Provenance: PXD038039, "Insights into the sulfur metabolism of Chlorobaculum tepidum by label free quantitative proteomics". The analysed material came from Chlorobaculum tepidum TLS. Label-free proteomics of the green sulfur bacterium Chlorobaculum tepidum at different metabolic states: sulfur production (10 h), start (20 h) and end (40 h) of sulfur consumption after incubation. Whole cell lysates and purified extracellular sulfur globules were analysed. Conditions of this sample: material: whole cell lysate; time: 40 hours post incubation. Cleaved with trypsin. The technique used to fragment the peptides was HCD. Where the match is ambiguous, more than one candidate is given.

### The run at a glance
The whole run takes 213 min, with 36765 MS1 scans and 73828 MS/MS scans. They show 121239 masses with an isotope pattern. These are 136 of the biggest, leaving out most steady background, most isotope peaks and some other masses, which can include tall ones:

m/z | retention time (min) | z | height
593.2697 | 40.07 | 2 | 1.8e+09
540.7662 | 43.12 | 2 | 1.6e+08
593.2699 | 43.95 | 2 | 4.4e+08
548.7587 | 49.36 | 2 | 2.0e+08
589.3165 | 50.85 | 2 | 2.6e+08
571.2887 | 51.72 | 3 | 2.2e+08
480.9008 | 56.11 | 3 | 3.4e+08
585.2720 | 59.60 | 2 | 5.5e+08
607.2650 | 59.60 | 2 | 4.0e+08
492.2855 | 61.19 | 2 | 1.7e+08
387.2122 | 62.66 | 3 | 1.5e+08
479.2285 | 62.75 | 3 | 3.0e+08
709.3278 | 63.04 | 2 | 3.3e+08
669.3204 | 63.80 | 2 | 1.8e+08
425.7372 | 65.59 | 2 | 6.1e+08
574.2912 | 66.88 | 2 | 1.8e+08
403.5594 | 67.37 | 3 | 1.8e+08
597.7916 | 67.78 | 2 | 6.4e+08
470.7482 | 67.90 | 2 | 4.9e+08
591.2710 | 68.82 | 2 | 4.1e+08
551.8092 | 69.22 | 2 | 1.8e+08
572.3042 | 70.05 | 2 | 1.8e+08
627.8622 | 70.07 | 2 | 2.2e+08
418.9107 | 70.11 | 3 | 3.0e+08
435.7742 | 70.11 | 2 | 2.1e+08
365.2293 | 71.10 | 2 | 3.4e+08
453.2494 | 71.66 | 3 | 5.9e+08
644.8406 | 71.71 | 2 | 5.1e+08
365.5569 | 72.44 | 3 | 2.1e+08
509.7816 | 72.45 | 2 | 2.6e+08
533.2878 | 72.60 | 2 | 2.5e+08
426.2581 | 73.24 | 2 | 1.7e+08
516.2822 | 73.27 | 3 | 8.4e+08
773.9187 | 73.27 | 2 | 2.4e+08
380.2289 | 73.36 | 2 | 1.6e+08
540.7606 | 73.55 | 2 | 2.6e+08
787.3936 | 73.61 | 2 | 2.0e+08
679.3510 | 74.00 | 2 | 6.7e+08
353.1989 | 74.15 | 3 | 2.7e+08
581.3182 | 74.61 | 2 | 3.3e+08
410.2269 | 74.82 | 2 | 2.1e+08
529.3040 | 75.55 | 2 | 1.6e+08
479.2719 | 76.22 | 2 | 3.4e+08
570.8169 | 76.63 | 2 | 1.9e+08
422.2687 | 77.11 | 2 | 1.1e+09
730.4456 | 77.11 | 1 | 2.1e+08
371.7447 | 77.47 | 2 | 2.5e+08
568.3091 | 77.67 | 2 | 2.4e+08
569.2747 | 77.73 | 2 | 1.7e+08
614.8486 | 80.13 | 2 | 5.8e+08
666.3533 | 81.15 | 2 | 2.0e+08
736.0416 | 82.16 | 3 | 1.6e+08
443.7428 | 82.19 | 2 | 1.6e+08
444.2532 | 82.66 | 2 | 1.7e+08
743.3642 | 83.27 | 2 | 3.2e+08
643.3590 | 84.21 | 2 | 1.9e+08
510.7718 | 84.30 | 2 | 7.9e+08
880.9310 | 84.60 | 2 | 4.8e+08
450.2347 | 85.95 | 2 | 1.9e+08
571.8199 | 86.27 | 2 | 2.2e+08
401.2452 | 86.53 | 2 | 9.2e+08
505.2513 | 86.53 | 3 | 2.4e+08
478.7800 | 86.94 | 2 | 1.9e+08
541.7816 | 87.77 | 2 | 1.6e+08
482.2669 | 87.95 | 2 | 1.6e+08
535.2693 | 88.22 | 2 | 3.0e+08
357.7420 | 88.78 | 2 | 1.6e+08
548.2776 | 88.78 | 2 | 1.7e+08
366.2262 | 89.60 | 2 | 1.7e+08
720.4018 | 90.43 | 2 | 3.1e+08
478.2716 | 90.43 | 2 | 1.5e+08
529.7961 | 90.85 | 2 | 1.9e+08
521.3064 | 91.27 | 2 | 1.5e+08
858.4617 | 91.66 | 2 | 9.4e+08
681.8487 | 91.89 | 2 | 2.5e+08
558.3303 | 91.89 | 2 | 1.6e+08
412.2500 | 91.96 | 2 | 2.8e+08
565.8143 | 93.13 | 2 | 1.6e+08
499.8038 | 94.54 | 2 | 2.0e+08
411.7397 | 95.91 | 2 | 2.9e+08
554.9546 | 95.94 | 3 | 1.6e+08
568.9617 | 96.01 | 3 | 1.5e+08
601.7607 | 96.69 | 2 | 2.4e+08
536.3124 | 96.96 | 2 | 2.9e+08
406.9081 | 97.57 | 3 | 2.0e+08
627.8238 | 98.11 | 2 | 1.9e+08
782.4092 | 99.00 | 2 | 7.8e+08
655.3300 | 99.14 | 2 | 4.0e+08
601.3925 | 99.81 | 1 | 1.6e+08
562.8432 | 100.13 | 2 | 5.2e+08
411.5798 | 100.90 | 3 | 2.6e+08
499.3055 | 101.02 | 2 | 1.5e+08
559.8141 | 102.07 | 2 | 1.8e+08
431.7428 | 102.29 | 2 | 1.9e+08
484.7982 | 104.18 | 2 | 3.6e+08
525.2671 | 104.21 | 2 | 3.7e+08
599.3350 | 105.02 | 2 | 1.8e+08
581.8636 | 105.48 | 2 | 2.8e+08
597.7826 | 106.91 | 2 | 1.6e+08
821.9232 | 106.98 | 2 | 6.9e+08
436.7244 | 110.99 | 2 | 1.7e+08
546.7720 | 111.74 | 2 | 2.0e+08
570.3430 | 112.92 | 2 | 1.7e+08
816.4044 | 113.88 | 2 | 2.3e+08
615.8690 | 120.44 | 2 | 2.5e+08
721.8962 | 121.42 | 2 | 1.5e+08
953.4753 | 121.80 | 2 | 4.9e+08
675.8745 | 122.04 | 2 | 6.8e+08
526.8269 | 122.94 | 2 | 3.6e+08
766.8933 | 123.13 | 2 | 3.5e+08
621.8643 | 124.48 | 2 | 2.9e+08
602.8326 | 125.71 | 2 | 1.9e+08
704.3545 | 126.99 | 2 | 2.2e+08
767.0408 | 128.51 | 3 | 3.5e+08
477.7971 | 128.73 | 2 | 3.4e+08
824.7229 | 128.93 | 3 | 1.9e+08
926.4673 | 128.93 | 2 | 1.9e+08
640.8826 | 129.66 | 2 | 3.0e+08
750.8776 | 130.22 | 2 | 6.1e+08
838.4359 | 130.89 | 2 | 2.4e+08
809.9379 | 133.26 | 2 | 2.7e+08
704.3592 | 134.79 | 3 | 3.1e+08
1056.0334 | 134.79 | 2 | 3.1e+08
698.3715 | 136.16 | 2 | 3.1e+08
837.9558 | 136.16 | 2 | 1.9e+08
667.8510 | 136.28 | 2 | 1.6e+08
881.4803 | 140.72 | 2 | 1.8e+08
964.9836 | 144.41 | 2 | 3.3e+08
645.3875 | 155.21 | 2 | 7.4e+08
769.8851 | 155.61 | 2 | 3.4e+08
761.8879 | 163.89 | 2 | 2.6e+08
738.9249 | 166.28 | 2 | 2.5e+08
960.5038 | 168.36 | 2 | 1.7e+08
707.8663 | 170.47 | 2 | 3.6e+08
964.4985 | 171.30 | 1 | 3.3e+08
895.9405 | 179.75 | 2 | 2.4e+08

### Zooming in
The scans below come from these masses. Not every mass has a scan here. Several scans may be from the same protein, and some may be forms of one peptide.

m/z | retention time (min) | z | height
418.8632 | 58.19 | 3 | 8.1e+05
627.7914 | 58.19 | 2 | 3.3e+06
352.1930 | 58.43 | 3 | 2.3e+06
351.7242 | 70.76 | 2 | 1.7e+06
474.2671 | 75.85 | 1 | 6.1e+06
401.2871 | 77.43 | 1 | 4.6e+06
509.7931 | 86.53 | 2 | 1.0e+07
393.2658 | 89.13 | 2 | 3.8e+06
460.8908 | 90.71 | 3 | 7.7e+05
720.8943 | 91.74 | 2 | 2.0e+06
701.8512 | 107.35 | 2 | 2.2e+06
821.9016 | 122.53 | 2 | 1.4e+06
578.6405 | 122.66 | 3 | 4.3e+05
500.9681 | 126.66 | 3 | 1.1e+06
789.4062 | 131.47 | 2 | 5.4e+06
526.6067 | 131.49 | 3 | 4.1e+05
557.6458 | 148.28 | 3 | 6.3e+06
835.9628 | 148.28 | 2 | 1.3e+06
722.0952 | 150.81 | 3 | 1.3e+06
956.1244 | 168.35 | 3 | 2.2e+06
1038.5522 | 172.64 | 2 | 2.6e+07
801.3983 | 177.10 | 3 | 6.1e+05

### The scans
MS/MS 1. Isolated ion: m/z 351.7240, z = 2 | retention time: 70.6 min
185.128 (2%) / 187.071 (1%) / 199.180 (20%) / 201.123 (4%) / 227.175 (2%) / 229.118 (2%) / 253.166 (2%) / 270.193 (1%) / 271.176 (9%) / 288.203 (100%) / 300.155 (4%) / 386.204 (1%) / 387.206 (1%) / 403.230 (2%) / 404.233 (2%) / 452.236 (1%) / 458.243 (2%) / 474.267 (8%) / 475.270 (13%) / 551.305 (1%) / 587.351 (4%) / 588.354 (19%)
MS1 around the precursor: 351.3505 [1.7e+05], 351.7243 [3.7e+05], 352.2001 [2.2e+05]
Assignment: no reliable match

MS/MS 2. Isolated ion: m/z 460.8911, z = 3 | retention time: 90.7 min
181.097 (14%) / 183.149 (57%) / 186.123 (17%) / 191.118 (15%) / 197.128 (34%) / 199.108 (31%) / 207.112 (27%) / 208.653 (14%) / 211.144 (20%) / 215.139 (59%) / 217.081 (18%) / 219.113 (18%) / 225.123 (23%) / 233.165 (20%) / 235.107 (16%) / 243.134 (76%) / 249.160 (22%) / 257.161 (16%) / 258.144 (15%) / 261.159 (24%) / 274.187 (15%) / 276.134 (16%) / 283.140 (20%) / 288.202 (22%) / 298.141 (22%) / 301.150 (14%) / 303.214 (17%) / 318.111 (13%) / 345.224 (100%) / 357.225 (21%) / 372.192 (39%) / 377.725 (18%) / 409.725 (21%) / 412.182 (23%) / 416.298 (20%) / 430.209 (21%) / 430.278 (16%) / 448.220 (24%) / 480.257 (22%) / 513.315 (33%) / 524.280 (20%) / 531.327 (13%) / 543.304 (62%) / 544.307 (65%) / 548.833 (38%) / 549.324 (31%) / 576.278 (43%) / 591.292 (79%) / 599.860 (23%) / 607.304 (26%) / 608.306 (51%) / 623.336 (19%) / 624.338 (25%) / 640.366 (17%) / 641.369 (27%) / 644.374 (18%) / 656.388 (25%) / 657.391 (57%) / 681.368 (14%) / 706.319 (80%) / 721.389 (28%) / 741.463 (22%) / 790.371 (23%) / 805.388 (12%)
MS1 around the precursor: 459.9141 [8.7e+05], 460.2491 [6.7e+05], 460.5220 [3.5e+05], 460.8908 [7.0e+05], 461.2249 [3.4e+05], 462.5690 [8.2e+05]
Assignment: DGKFQVDMDAVR
Est. probability: 99%
Annotated peaks:
mz,ion
257.161,y(2)-NH3
274.187,y(2)
283.140,b(3)-H2O
301.150,b(3)
318.111,internal MDA
345.224,y(3)
430.209,b(4)-H2O
448.220,b(4)
576.278,b(5)
591.292,y(5)
706.319,y(6)
790.371,b(7)
805.388,y(7)

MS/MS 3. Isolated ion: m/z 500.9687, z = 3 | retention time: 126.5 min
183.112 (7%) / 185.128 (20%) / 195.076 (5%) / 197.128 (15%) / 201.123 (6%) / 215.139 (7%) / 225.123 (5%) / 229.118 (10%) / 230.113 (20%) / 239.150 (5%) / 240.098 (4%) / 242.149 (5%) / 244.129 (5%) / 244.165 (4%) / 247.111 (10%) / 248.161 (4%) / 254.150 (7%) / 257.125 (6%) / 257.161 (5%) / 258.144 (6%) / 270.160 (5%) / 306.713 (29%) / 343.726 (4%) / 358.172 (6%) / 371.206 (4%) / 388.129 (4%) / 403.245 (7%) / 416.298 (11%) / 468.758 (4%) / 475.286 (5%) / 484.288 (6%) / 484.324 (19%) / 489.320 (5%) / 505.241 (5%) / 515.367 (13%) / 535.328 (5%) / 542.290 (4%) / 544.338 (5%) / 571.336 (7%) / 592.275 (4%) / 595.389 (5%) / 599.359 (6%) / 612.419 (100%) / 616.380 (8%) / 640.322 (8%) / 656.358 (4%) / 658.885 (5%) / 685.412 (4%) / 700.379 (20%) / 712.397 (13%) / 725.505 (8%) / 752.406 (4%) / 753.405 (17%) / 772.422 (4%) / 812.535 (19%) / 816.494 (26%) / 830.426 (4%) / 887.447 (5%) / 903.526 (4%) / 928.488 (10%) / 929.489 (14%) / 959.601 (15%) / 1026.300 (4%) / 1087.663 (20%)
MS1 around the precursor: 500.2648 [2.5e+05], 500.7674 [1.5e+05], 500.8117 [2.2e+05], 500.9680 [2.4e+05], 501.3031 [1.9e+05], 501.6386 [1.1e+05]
Assignment: AITQQFSIPVLRK
Est. probability: 99%
Annotated peaks:
mz,ion
183.112,internal SI-H2O
185.128,b(2)
197.128,internal PV
201.123,internal SI
215.139,internal IT
230.113,internal TQ
257.125,internal QQ
306.713,y(5)^2+
358.172,internal TQQ
416.298,y(3)
505.241,internal TQQF
515.367,y(4)
535.328,y(9)-H2O^2+
542.290,b(5)
544.338,y(9)^2+
595.389,y(5)-NH3
599.359,y(10)-H2O^2+
612.419,y(5)
658.885,y(11)^2+
725.505,y(6)
812.535,y(7)
959.601,y(8)
1087.663,y(9)

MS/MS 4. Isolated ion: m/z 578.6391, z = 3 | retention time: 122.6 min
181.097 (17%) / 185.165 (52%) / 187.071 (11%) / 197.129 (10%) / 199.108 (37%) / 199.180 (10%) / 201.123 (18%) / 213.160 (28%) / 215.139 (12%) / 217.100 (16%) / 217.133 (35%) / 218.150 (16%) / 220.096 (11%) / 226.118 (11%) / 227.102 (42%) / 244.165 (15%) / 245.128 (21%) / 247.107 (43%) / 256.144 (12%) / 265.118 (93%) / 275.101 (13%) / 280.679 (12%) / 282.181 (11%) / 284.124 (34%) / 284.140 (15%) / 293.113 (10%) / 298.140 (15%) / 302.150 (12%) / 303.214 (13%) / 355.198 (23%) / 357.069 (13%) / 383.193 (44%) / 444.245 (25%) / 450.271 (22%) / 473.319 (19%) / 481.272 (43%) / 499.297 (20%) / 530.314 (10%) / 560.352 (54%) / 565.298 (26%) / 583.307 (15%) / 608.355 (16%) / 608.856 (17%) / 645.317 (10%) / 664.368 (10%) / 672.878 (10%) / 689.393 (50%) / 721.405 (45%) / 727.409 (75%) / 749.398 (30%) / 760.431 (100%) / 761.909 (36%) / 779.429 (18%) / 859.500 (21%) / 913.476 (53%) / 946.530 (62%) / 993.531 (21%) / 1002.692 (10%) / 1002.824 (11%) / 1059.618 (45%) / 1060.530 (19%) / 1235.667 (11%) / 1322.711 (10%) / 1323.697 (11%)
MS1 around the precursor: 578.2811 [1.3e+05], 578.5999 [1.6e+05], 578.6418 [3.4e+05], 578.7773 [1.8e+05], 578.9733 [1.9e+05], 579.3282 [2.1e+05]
Assignment: EYPEGVLSVAESGLKR
Est. probability: 99%
Annotated peaks:
mz,ion
265.118,a(2)
275.101,b(2)-H2O
280.679,y(5)^2+
284.124,internal PEG
293.113,b(2)
303.214,y(2)
383.193,internal PEGV
473.319,y(4)
481.272,y(14)^3+
530.314,y(10)^2+
560.352,y(5)
583.307,internal PEGVLS
608.355,y(12)^2+
608.856,y(12)^2+ M+1
664.368,y(13)-NH3^2+
672.878,y(13)^2+
689.393,y(6)
721.405,y(14)^2+
760.431,y(7)
859.500,y(8)
946.530,y(9)
1059.618,y(10)
Likely interfering peptide: IVSISNKDVTIDVGFK (3+), giving b(2) 213.160, y(4) 450.271, y(5) 565.298, y(7) 779.429, y(9) 993.531, y(11) 1235.667

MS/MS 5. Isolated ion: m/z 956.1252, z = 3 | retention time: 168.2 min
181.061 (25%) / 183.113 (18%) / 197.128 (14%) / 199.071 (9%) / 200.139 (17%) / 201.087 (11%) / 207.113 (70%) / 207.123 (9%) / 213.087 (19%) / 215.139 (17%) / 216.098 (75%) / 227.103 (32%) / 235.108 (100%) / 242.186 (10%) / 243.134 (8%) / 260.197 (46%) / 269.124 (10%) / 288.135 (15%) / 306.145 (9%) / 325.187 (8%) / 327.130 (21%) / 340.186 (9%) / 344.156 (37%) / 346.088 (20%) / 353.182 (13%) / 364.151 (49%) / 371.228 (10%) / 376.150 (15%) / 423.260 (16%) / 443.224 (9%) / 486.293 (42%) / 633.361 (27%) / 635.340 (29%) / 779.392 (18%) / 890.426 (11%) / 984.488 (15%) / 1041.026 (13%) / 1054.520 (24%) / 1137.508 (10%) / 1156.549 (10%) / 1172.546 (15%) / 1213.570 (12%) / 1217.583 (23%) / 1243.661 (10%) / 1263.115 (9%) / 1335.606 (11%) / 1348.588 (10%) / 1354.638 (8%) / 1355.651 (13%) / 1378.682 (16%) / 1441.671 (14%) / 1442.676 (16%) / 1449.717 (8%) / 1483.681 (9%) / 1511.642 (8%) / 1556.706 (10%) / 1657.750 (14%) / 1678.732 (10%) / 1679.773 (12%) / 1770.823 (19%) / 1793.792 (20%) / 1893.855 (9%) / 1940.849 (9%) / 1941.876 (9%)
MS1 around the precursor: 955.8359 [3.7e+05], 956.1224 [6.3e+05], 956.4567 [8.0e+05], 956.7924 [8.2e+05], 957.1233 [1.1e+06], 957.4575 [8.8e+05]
Assignment: YAELGASAFSVLTDSHYFQGSPDYLK
Est. probability: 99%
Annotated peaks:
mz,ion
197.128,internal LT-H2O
201.087,internal AE
207.113,a(2)
213.087,internal PD
215.139,internal LT
216.098,internal GAS
235.108,b(2)
242.186,y(2)-H2O
243.134,internal EL
260.197,y(2)
288.135,internal SAF-H2O
306.145,internal SAF
364.151,b(3)
376.150,internal PDY
423.260,y(3)
635.340,y(5)
779.392,y(7)
890.426,y(8)-NH3
1054.520,y(9)
1217.583,y(10)
1354.638,y(11)
1441.671,y(12)
1442.676,y(12) M+1
1556.706,y(13)
1657.750,y(14)
1770.823,y(15)

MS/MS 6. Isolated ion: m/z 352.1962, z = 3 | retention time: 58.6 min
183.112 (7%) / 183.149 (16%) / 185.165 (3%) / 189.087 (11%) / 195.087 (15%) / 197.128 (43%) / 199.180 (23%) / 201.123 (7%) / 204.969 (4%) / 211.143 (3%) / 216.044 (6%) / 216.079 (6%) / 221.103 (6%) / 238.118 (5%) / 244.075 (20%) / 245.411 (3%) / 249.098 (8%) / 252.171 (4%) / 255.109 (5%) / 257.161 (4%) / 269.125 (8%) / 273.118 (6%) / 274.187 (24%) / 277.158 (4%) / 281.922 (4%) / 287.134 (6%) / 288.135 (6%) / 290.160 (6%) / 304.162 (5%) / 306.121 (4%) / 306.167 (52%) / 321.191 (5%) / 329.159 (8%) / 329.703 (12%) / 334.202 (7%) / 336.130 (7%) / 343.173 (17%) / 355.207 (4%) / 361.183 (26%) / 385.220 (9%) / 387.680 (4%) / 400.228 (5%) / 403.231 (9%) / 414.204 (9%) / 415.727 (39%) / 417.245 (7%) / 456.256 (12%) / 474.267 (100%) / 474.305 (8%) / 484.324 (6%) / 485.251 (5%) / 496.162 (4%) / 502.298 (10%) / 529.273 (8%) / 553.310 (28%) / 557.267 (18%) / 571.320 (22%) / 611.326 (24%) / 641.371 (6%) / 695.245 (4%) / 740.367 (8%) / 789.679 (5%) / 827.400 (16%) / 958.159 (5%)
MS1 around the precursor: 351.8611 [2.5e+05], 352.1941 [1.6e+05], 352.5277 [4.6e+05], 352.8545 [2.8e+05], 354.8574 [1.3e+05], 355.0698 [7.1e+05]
Assignment: LISEHGLER isolated at M+1
Est. probability: 99%
Annotated peaks:
mz,ion
199.180,a(2)
287.134,y(2)-NH3
304.162,y(2)
306.167,y(5)^2+
414.204,y(7)^2+
417.245,y(3)
456.256,y(4)-H2O
474.267,y(4)
611.326,y(5)
740.367,y(6)
827.400,y(7)

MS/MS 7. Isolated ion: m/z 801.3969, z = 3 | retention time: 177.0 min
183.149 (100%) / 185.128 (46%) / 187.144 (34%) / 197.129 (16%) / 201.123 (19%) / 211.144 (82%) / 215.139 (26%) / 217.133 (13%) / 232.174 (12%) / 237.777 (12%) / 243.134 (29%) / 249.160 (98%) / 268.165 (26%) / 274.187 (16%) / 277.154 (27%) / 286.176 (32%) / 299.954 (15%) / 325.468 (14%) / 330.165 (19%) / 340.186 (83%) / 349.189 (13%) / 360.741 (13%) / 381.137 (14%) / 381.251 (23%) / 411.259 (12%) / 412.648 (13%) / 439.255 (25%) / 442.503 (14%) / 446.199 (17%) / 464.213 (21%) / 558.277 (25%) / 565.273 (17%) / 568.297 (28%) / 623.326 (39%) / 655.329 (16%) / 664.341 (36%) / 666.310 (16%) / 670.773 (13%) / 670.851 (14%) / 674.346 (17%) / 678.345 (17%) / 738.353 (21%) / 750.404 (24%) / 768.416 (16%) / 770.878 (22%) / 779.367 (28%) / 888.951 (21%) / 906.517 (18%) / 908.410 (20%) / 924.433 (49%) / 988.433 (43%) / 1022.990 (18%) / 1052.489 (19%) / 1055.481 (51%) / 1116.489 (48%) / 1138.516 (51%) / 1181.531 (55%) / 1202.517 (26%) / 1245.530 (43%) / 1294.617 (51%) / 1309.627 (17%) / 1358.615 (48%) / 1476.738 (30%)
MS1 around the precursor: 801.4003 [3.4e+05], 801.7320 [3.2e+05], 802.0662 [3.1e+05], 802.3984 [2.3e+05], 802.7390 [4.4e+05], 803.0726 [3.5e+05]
Assignment: IYPLEVESLLEQWDEM[Oxidation]HVR
Est. probability: 90%
Annotated peaks:
mz,ion
249.160,a(2)
274.187,y(2)
277.154,b(2)
330.165,internal ESL
340.186,internal PLE
439.255,internal PLEV
558.277,y(4)
568.297,internal PLEVE
623.326,y(5)-CH4SO
655.329,internal PLEVES
738.353,y(6)-CH4SO
924.433,y(7)-CH4SO
988.433,y(7)
1052.489,y(8)-CH4SO
1116.489,y(8)
1181.531,y(9)-CH4SO
1245.530,y(9)
1294.617,y(10)-CH4SO
1358.615,y(10)

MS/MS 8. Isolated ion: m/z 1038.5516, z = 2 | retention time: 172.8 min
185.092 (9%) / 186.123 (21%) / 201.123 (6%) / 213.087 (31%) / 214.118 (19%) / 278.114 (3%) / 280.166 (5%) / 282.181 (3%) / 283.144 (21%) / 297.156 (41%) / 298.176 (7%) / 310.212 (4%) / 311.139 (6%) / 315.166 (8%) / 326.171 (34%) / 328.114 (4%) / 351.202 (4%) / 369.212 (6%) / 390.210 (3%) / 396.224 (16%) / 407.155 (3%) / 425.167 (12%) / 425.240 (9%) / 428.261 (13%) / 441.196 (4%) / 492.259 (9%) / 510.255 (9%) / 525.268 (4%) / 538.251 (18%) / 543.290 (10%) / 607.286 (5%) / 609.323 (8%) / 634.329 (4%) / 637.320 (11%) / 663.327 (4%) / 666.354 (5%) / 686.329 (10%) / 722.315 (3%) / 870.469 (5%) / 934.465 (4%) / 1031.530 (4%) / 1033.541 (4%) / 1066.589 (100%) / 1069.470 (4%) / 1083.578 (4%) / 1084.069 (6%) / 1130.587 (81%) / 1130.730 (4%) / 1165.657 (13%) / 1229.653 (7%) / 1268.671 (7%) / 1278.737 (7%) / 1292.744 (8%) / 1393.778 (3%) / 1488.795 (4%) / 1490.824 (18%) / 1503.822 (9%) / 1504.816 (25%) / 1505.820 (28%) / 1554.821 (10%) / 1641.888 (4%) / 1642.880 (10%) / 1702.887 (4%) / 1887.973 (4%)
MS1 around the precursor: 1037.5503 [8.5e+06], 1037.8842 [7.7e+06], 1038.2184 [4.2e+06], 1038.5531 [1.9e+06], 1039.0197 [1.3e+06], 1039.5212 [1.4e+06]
Assignment: IPVIQKDGKFQVDM[Oxidation]DAVR isolated at M+1
Est. probability: 45%
Next best: anything else (55%)
Annotated peaks:
mz,ion
310.212,b(3)
543.290,y(5)-CH4SO
607.286,y(5)
722.315,y(6)

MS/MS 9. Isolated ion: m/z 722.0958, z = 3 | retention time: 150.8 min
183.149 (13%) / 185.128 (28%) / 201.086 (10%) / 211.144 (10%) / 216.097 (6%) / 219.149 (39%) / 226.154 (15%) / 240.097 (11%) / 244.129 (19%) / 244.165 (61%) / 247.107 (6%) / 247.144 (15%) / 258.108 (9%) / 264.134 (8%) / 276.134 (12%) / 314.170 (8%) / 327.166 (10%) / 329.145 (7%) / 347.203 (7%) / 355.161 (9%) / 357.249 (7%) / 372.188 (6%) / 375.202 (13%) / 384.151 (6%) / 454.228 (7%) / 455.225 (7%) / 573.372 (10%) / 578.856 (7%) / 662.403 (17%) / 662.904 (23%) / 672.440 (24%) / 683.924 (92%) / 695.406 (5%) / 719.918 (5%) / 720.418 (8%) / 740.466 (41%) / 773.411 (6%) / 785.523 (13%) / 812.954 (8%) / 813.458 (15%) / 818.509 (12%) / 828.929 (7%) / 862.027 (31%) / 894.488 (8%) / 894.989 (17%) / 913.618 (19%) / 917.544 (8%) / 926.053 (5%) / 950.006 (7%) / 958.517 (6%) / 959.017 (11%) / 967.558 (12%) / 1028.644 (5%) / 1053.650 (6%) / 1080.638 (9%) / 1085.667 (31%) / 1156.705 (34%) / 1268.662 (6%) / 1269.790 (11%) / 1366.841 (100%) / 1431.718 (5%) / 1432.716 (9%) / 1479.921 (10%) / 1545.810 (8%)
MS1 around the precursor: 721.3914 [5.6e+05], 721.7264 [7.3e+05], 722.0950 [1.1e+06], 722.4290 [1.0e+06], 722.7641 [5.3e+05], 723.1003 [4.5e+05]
Assignment: IAEQSGVLPIAGDKIVLITAR
Est. probability: 99%
Annotated peaks:
mz,ion
183.149,internal LP-CO
185.128,b(2)
201.086,internal AE
211.144,internal LP
216.097,internal QS
240.097,internal EQ-H2O
244.129,internal DK
258.108,internal EQ
314.170,b(3)
329.145,internal AEQ
347.203,y(3)
372.188,internal QSGV
454.228,internal PIAGD
573.372,y(5)
578.856,y(11)^2+
672.440,y(6)
683.924,y(13)^2+
740.466,y(14)^2+
785.523,y(7)
818.509,y(16)^2+
862.027,y(17)^2+
913.618,y(8)
917.544,y(18)-NH3^2+
926.053,y(18)^2+
1028.644,y(9)
1085.667,y(10)
1156.705,y(11)
1269.790,y(12)
1366.841,y(13)
1479.921,y(14)

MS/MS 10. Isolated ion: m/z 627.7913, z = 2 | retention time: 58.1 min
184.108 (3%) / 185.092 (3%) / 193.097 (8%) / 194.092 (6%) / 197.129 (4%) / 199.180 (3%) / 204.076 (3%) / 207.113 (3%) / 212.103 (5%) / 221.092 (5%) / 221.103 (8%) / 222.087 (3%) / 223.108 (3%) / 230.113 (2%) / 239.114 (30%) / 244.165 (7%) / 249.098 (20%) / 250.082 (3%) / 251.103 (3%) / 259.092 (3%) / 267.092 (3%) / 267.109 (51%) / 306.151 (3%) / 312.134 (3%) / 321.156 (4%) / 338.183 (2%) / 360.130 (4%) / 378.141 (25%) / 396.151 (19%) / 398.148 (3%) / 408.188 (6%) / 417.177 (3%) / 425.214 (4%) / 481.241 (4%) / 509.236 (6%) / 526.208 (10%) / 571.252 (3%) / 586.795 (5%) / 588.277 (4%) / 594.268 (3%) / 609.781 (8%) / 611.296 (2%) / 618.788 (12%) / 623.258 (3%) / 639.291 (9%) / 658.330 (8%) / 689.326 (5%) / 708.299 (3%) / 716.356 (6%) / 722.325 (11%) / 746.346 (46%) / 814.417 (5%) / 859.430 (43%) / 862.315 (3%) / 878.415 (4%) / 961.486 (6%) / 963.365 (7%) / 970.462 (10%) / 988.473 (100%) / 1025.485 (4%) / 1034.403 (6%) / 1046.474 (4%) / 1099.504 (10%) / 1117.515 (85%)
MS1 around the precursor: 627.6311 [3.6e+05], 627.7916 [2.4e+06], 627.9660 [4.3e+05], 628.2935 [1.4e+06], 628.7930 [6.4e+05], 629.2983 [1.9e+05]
Assignment: HEEIGTYSYR
Est. probability: 99%
Annotated peaks:
mz,ion
223.108,internal YS-CO
239.114,a(2)
249.098,b(2)-H2O
251.103,internal YS
259.092,internal EE
267.109,b(2)
321.156,y(2)-NH3
338.183,y(2)
378.141,b(3)-H2O
396.151,b(3)
408.188,y(3)-NH3
425.214,y(3)
481.241,a(4)
509.236,b(4)
571.252,y(4)-NH3
588.277,y(4)
618.788,precursor-H2O^2+
689.326,y(5)
746.346,y(6)
859.430,y(7)
970.462,y(8)-H2O
988.473,y(8)
1099.504,y(9)-H2O
1117.515,y(9)
Likely interfering peptide: QTFGVGAGQM[Oxidation]SR (2+), giving b(2) 230.113, y(5) 594.268, y(7) 722.325, y(9) 878.415, y(10) 1025.485

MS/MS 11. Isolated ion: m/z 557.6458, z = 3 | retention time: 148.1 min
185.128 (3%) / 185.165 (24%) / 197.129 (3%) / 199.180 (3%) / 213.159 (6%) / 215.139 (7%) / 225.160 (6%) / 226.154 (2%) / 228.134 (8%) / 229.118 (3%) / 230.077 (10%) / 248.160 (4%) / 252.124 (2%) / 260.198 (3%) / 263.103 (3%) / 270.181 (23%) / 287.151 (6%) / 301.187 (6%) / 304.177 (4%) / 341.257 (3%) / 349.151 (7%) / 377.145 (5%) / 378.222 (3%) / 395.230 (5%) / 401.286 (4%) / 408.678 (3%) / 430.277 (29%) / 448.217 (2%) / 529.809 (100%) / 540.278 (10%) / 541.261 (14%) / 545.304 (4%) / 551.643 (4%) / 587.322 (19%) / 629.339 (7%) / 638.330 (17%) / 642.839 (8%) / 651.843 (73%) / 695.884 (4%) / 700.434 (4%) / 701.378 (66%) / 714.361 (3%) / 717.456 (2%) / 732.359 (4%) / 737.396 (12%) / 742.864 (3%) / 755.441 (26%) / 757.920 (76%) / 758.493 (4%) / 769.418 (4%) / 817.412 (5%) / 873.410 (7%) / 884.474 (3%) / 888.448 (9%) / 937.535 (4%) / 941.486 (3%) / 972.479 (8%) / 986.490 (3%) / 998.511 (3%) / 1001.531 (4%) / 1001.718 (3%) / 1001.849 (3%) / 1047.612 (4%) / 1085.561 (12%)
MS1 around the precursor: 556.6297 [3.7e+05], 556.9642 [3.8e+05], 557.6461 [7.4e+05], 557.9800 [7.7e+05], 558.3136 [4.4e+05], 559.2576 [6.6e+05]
Assignment: GVLVEDFRPLDIAAR
Est. probability: 99%
Annotated peaks:
mz,ion
185.128,internal IA
185.165,internal VL-CO
213.159,internal VL
229.118,internal VE
263.103,internal DF
270.181,b(3)
304.177,internal FR
378.222,y(7)^2+
430.277,y(4)
529.809,y(9)^2+
545.304,y(5)
551.643,precursor-H2O^3+
587.322,y(10)^2+
642.839,y(11)-H2O^2+
651.843,y(11)^2+
701.378,y(12)^2+
755.441,y(7)
757.920,y(13)^2+

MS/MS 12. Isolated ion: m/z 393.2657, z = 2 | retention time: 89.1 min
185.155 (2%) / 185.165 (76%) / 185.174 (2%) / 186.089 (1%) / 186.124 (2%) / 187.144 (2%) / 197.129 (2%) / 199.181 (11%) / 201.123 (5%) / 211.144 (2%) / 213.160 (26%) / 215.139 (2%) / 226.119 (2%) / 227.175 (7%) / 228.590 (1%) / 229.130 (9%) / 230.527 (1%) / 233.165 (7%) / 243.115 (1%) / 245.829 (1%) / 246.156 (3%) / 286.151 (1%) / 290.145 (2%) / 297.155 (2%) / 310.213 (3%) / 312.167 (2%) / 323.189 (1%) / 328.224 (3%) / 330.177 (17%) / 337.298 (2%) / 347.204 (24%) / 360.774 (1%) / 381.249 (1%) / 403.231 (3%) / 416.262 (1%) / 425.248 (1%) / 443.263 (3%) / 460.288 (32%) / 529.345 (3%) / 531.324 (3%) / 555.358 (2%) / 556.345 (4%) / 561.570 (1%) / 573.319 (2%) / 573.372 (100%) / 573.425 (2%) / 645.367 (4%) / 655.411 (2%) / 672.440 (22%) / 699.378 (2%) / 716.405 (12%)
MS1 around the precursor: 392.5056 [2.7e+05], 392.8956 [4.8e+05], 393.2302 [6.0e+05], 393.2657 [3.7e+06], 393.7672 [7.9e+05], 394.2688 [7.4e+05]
Compared with scan 9, this peptide measures about 1378.75 Da lighter. Shared peaks include that scan's y(3), y(5) and y(6).
Assignment: IVLITAR
Est. probability: 99%
Annotated peaks:
mz,ion
185.165,a(2)
187.144,internal IT-CO
197.129,internal IT-H2O
199.181,internal LI-CO
213.160,b(2)
215.139,internal IT
227.175,internal LI
229.130,y(2)-NH3
246.156,y(2)
310.213,internal LIT-H2O
328.224,internal LIT
330.177,y(3)-NH3
347.204,y(3)
443.263,y(4)-NH3
460.288,y(4)
555.358,y(5)-H2O
556.345,y(5)-NH3
573.372,y(5)
655.411,y(6)-NH3
672.440,y(6)
Likely interfering peptide: FLTVANKLDR (3+), giving y(2) 290.145, y(3) 403.231, y(4) 531.324, y(5) 645.367, y(6) 716.405

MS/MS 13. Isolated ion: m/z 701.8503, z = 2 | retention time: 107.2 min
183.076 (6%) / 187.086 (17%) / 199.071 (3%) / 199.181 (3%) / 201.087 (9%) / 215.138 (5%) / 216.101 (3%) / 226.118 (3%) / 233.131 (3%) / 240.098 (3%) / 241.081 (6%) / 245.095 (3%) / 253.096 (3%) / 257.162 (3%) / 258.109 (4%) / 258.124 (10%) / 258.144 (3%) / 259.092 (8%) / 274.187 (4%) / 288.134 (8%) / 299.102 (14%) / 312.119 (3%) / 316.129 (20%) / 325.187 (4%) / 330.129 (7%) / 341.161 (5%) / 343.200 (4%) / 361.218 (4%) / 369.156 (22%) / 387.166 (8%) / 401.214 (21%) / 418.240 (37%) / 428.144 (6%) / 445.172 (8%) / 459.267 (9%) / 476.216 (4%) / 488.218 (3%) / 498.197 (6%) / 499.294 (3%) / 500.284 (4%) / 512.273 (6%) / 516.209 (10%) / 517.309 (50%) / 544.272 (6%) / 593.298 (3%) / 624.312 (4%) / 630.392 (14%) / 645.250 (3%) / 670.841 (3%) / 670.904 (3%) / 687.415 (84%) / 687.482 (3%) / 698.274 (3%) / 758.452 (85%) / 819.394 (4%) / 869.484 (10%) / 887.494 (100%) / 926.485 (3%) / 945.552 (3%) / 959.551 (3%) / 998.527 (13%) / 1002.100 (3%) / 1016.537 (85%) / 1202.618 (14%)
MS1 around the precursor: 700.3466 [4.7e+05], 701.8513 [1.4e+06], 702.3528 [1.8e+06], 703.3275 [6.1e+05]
Assignment: EAWEEAGIVGSVR
Est. probability: 99%
Annotated peaks:
mz,ion
183.076,b(2)-H2O
201.087,b(2)
240.098,internal EAG-H2O
241.081,internal EE-H2O
257.162,y(2)-NH3
258.109,internal EAG
258.124,internal AW
259.092,internal EE
274.187,y(2)
288.134,internal WE-CO
312.119,internal EEA-H2O
316.129,internal WE
330.129,internal EEA
343.200,internal VGSV
361.218,y(3)
369.156,b(3)-H2O
387.166,b(3)
401.214,y(4)-NH3
418.240,y(4)
445.172,internal WEE
498.197,b(4)-H2O
499.294,y(5)-H2O
500.284,y(5)-NH3
516.209,b(4)
517.309,y(5)
593.298,y(11)-NH3^2+
630.392,y(6)
645.250,b(5)
687.415,y(7)
698.274,b(6)-H2O
758.452,y(8)
869.484,y(9)-H2O
887.494,y(9)
998.527,y(10)-H2O
1016.537,y(10)
1202.618,y(11)

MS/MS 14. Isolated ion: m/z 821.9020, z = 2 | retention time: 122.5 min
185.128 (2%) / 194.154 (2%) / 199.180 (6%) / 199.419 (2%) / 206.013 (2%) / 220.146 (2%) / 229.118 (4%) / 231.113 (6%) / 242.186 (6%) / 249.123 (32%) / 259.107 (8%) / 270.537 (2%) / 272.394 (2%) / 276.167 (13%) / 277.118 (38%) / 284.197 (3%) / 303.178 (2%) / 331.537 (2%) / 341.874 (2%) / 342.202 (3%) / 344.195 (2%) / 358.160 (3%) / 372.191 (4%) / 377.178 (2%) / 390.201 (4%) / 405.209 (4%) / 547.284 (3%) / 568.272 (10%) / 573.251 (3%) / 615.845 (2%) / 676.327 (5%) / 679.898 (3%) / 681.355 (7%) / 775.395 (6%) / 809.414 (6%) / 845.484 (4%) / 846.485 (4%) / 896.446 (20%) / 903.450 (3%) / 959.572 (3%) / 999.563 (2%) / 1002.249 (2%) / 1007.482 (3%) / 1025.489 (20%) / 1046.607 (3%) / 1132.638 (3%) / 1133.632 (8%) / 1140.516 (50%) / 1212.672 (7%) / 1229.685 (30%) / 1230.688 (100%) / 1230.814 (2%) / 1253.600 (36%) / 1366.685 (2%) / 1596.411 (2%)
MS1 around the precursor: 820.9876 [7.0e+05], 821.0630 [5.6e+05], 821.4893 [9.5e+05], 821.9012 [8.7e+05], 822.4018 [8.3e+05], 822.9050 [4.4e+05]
Assignment: EFIIDESQIYETR
Est. probability: 99%
Annotated peaks:
mz,ion
229.118,internal ID
249.123,a(2)
259.107,b(2)-H2O
276.167,y(2)
277.118,b(2)
342.202,internal IID
358.160,internal IDE
372.191,b(3)-H2O
390.201,b(3)
405.209,y(3)
568.272,y(4)
681.355,y(5)
809.414,y(6)
896.446,y(7)
1007.482,y(8)-H2O
1025.489,y(8)
1140.516,y(9)
1253.600,y(10)
1366.685,y(11)

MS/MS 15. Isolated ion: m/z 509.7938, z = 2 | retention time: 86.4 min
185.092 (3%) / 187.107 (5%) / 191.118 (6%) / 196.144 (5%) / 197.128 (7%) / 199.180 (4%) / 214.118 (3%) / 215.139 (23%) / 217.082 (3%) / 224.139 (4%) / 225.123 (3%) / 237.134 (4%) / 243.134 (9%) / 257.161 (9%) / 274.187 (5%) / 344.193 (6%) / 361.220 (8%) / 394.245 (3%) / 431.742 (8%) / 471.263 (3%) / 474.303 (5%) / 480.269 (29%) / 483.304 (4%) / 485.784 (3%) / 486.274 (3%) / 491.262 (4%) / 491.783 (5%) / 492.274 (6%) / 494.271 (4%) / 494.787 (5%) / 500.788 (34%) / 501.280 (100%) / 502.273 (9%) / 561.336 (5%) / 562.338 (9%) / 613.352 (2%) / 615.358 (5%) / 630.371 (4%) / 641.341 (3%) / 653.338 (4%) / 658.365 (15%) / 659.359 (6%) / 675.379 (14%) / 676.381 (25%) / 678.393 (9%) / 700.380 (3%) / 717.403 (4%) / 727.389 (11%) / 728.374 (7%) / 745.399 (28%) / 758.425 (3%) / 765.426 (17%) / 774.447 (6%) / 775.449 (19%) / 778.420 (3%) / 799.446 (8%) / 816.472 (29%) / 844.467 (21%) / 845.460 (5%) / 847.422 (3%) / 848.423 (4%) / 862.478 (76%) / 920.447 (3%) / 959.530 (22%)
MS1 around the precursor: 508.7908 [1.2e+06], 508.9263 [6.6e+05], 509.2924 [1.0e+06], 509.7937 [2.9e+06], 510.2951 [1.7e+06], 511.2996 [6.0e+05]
Assignment: RPSGIFSVR
Est. probability: 99%
Annotated peaks:
mz,ion
185.092,internal PS
187.107,internal SV
237.134,b(2)-NH3
257.161,y(2)-NH3
274.187,y(2)
344.193,y(3)-NH3
361.220,y(3)
431.742,y(8)^2+
491.262,y(4)-NH3
494.271,b(5)-NH3
500.788,precursor-H2O^2+
501.280,precursor-NH3^2+
630.371,a(6)
641.341,b(6)-NH3
658.365,b(6)
678.393,y(6)
717.403,a(7)
727.389,b(7)-H2O
728.374,b(7)-NH3
745.399,b(7)
765.426,y(7)
816.472,a(8)
844.467,b(8)
862.478,y(8)
Likely interfering peptide: ELVNSLSVR (2+), giving b(2) 243.134, y(4) 474.303, y(5) 561.336, y(6) 675.379, y(7) 774.447

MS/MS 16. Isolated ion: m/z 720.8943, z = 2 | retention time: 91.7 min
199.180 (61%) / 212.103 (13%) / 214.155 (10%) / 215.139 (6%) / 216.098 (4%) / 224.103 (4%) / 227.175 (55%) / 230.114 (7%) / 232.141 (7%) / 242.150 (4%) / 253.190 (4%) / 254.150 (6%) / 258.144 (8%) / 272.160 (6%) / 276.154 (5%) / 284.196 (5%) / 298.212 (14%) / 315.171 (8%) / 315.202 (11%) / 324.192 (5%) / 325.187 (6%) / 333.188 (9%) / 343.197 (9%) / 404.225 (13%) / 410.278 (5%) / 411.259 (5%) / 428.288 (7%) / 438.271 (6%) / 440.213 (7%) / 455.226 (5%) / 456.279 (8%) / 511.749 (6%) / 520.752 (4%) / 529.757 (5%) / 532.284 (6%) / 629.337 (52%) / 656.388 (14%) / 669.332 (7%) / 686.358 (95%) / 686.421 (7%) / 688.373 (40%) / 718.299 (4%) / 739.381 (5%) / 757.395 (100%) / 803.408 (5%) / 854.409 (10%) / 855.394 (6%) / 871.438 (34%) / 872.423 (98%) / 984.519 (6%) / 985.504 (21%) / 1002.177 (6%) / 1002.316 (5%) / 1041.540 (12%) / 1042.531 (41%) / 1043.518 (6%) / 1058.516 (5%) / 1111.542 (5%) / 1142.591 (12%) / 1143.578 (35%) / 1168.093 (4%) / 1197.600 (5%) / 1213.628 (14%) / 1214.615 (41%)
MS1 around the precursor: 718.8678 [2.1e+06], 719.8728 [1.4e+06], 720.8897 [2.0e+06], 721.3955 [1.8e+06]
Assignment: unidentified
Some peaks fit a peptide that may have been co-isolated: LLATGLNAGPGAATGR (2+), giving b(2) 227.175, y(2) 232.141, b(3) 298.212, y(3) 333.188, y(4) 404.225, b(5) 456.279, y(6) 532.284, y(7) 629.337, y(8) 686.358, y(9) 757.395, y(10) 871.438, y(11) 984.519, y(12) 1041.540, y(13) 1142.591, y(14) 1213.628

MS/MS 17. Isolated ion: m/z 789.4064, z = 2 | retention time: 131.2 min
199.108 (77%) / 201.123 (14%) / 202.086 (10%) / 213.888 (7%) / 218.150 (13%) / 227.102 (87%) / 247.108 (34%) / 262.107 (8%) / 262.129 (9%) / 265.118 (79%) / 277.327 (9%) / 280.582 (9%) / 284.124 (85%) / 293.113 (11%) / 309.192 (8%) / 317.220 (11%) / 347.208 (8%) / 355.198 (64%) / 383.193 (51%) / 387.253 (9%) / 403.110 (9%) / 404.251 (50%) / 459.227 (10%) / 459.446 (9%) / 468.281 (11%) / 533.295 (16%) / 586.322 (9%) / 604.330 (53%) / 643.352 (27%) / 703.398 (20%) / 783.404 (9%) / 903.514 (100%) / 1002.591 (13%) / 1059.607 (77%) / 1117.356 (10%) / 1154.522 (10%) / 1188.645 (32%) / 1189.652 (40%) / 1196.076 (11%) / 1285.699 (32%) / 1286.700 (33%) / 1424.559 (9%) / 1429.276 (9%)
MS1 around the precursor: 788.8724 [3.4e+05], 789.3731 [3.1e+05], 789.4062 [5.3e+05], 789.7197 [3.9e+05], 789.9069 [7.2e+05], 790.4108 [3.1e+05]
Relative to scan 4, this peptide measures about 156.10 Da lighter. Recurring here: scan 4's b(2). Moved by the same mass: scan 4's y(4) to 317.220 (y(3) here), y(5) to 404.251 (y(4) here), y(6) to 533.295 (y(5) here), y(7) to 604.330 (y(6) here), y(8) to 703.398 (y(7) here).
Assignment: EYPEGVLSVAESGLK
Est. probability: 99%
Annotated peaks:
mz,ion
199.108,internal PE-CO
201.123,internal LS
227.102,internal PE
265.118,a(2)
284.124,internal PEG
293.113,b(2)
317.220,y(3)
383.193,internal PEGV
404.251,y(4)
533.295,y(5)
586.322,y(6)-H2O
604.330,y(6)
643.352,y(13)^2+
703.398,y(7)
903.514,y(9)
1002.591,y(10)
1059.607,y(11)
1188.645,y(12)
1189.652,y(12) M+1
1285.699,y(13)
1286.700,y(13) M+1

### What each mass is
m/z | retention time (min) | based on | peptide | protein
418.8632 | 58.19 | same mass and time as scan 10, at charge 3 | HEEIGTYSYR | Nudix/MutT family protein (Q8KEG0)
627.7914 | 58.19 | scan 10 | HEEIGTYSYR | Nudix/MutT family protein (Q8KEG0)
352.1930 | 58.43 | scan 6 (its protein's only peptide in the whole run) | LISEHGLER isolated at M+1 | CT0611 (rests on one peptide)
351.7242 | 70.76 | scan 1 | no label | -
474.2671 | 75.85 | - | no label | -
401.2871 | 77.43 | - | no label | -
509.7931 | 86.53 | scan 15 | RPSGIFSVR | Nudix/MutT family protein (Q8KEG0)
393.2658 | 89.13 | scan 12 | IVLITAR | Nudix/MutT family protein (Q8KEG0)
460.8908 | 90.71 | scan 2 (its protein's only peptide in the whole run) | DGKFQVDMDAVR | Uncharacterized protein (Q8KFQ0) (rests on one peptide)
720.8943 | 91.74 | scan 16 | no label | -
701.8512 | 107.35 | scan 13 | EAWEEAGIVGSVR | Nudix/MutT family protein (Q8KEG0)
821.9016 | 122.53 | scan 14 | EFIIDESQIYETR | trpC
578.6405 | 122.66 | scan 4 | EYPEGVLSVAESGLKR | trpC
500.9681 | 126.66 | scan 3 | AITQQFSIPVLRK | trpC
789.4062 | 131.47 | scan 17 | EYPEGVLSVAESGLK | trpC
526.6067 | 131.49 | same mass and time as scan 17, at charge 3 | EYPEGVLSVAESGLK | trpC
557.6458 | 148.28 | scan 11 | GVLVEDFRPLDIAAR | trpC
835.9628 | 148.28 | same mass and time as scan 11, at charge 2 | GVLVEDFRPLDIAAR | trpC
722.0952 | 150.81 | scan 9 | IAEQSGVLPIAGDKIVLITAR | Nudix/MutT family protein (Q8KEG0)
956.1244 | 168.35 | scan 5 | YAELGASAFSVLTDSHYFQGSPDYLK | trpC
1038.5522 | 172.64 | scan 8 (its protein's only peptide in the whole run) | IPVIQKDGKFQVDM[Oxidation]DAVR isolated at M+1 (only a guess) | Uncharacterized protein (Q8KFQ0), if the peptide is right (rests on one peptide)
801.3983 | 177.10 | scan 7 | IYPLEVESLLEQWDEM[Oxidation]HVR | Nudix/MutT family protein (Q8KEG0)

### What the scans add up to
- Scans 3, 4, 5, 11, 14 and 17: 6 peptides of Indole-3-glycerol phosphate synthase (trpC, Q8KBW1). These scans cover residues 65-131 and 208-223 of its 256 residues.
- Scans 7, 9, 10, 12, 13 and 15: 6 peptides of Nudix/MutT family protein (CT0729, Q8KEG0). These scans cover residues 8-28 and 53-103 of its 136 residues.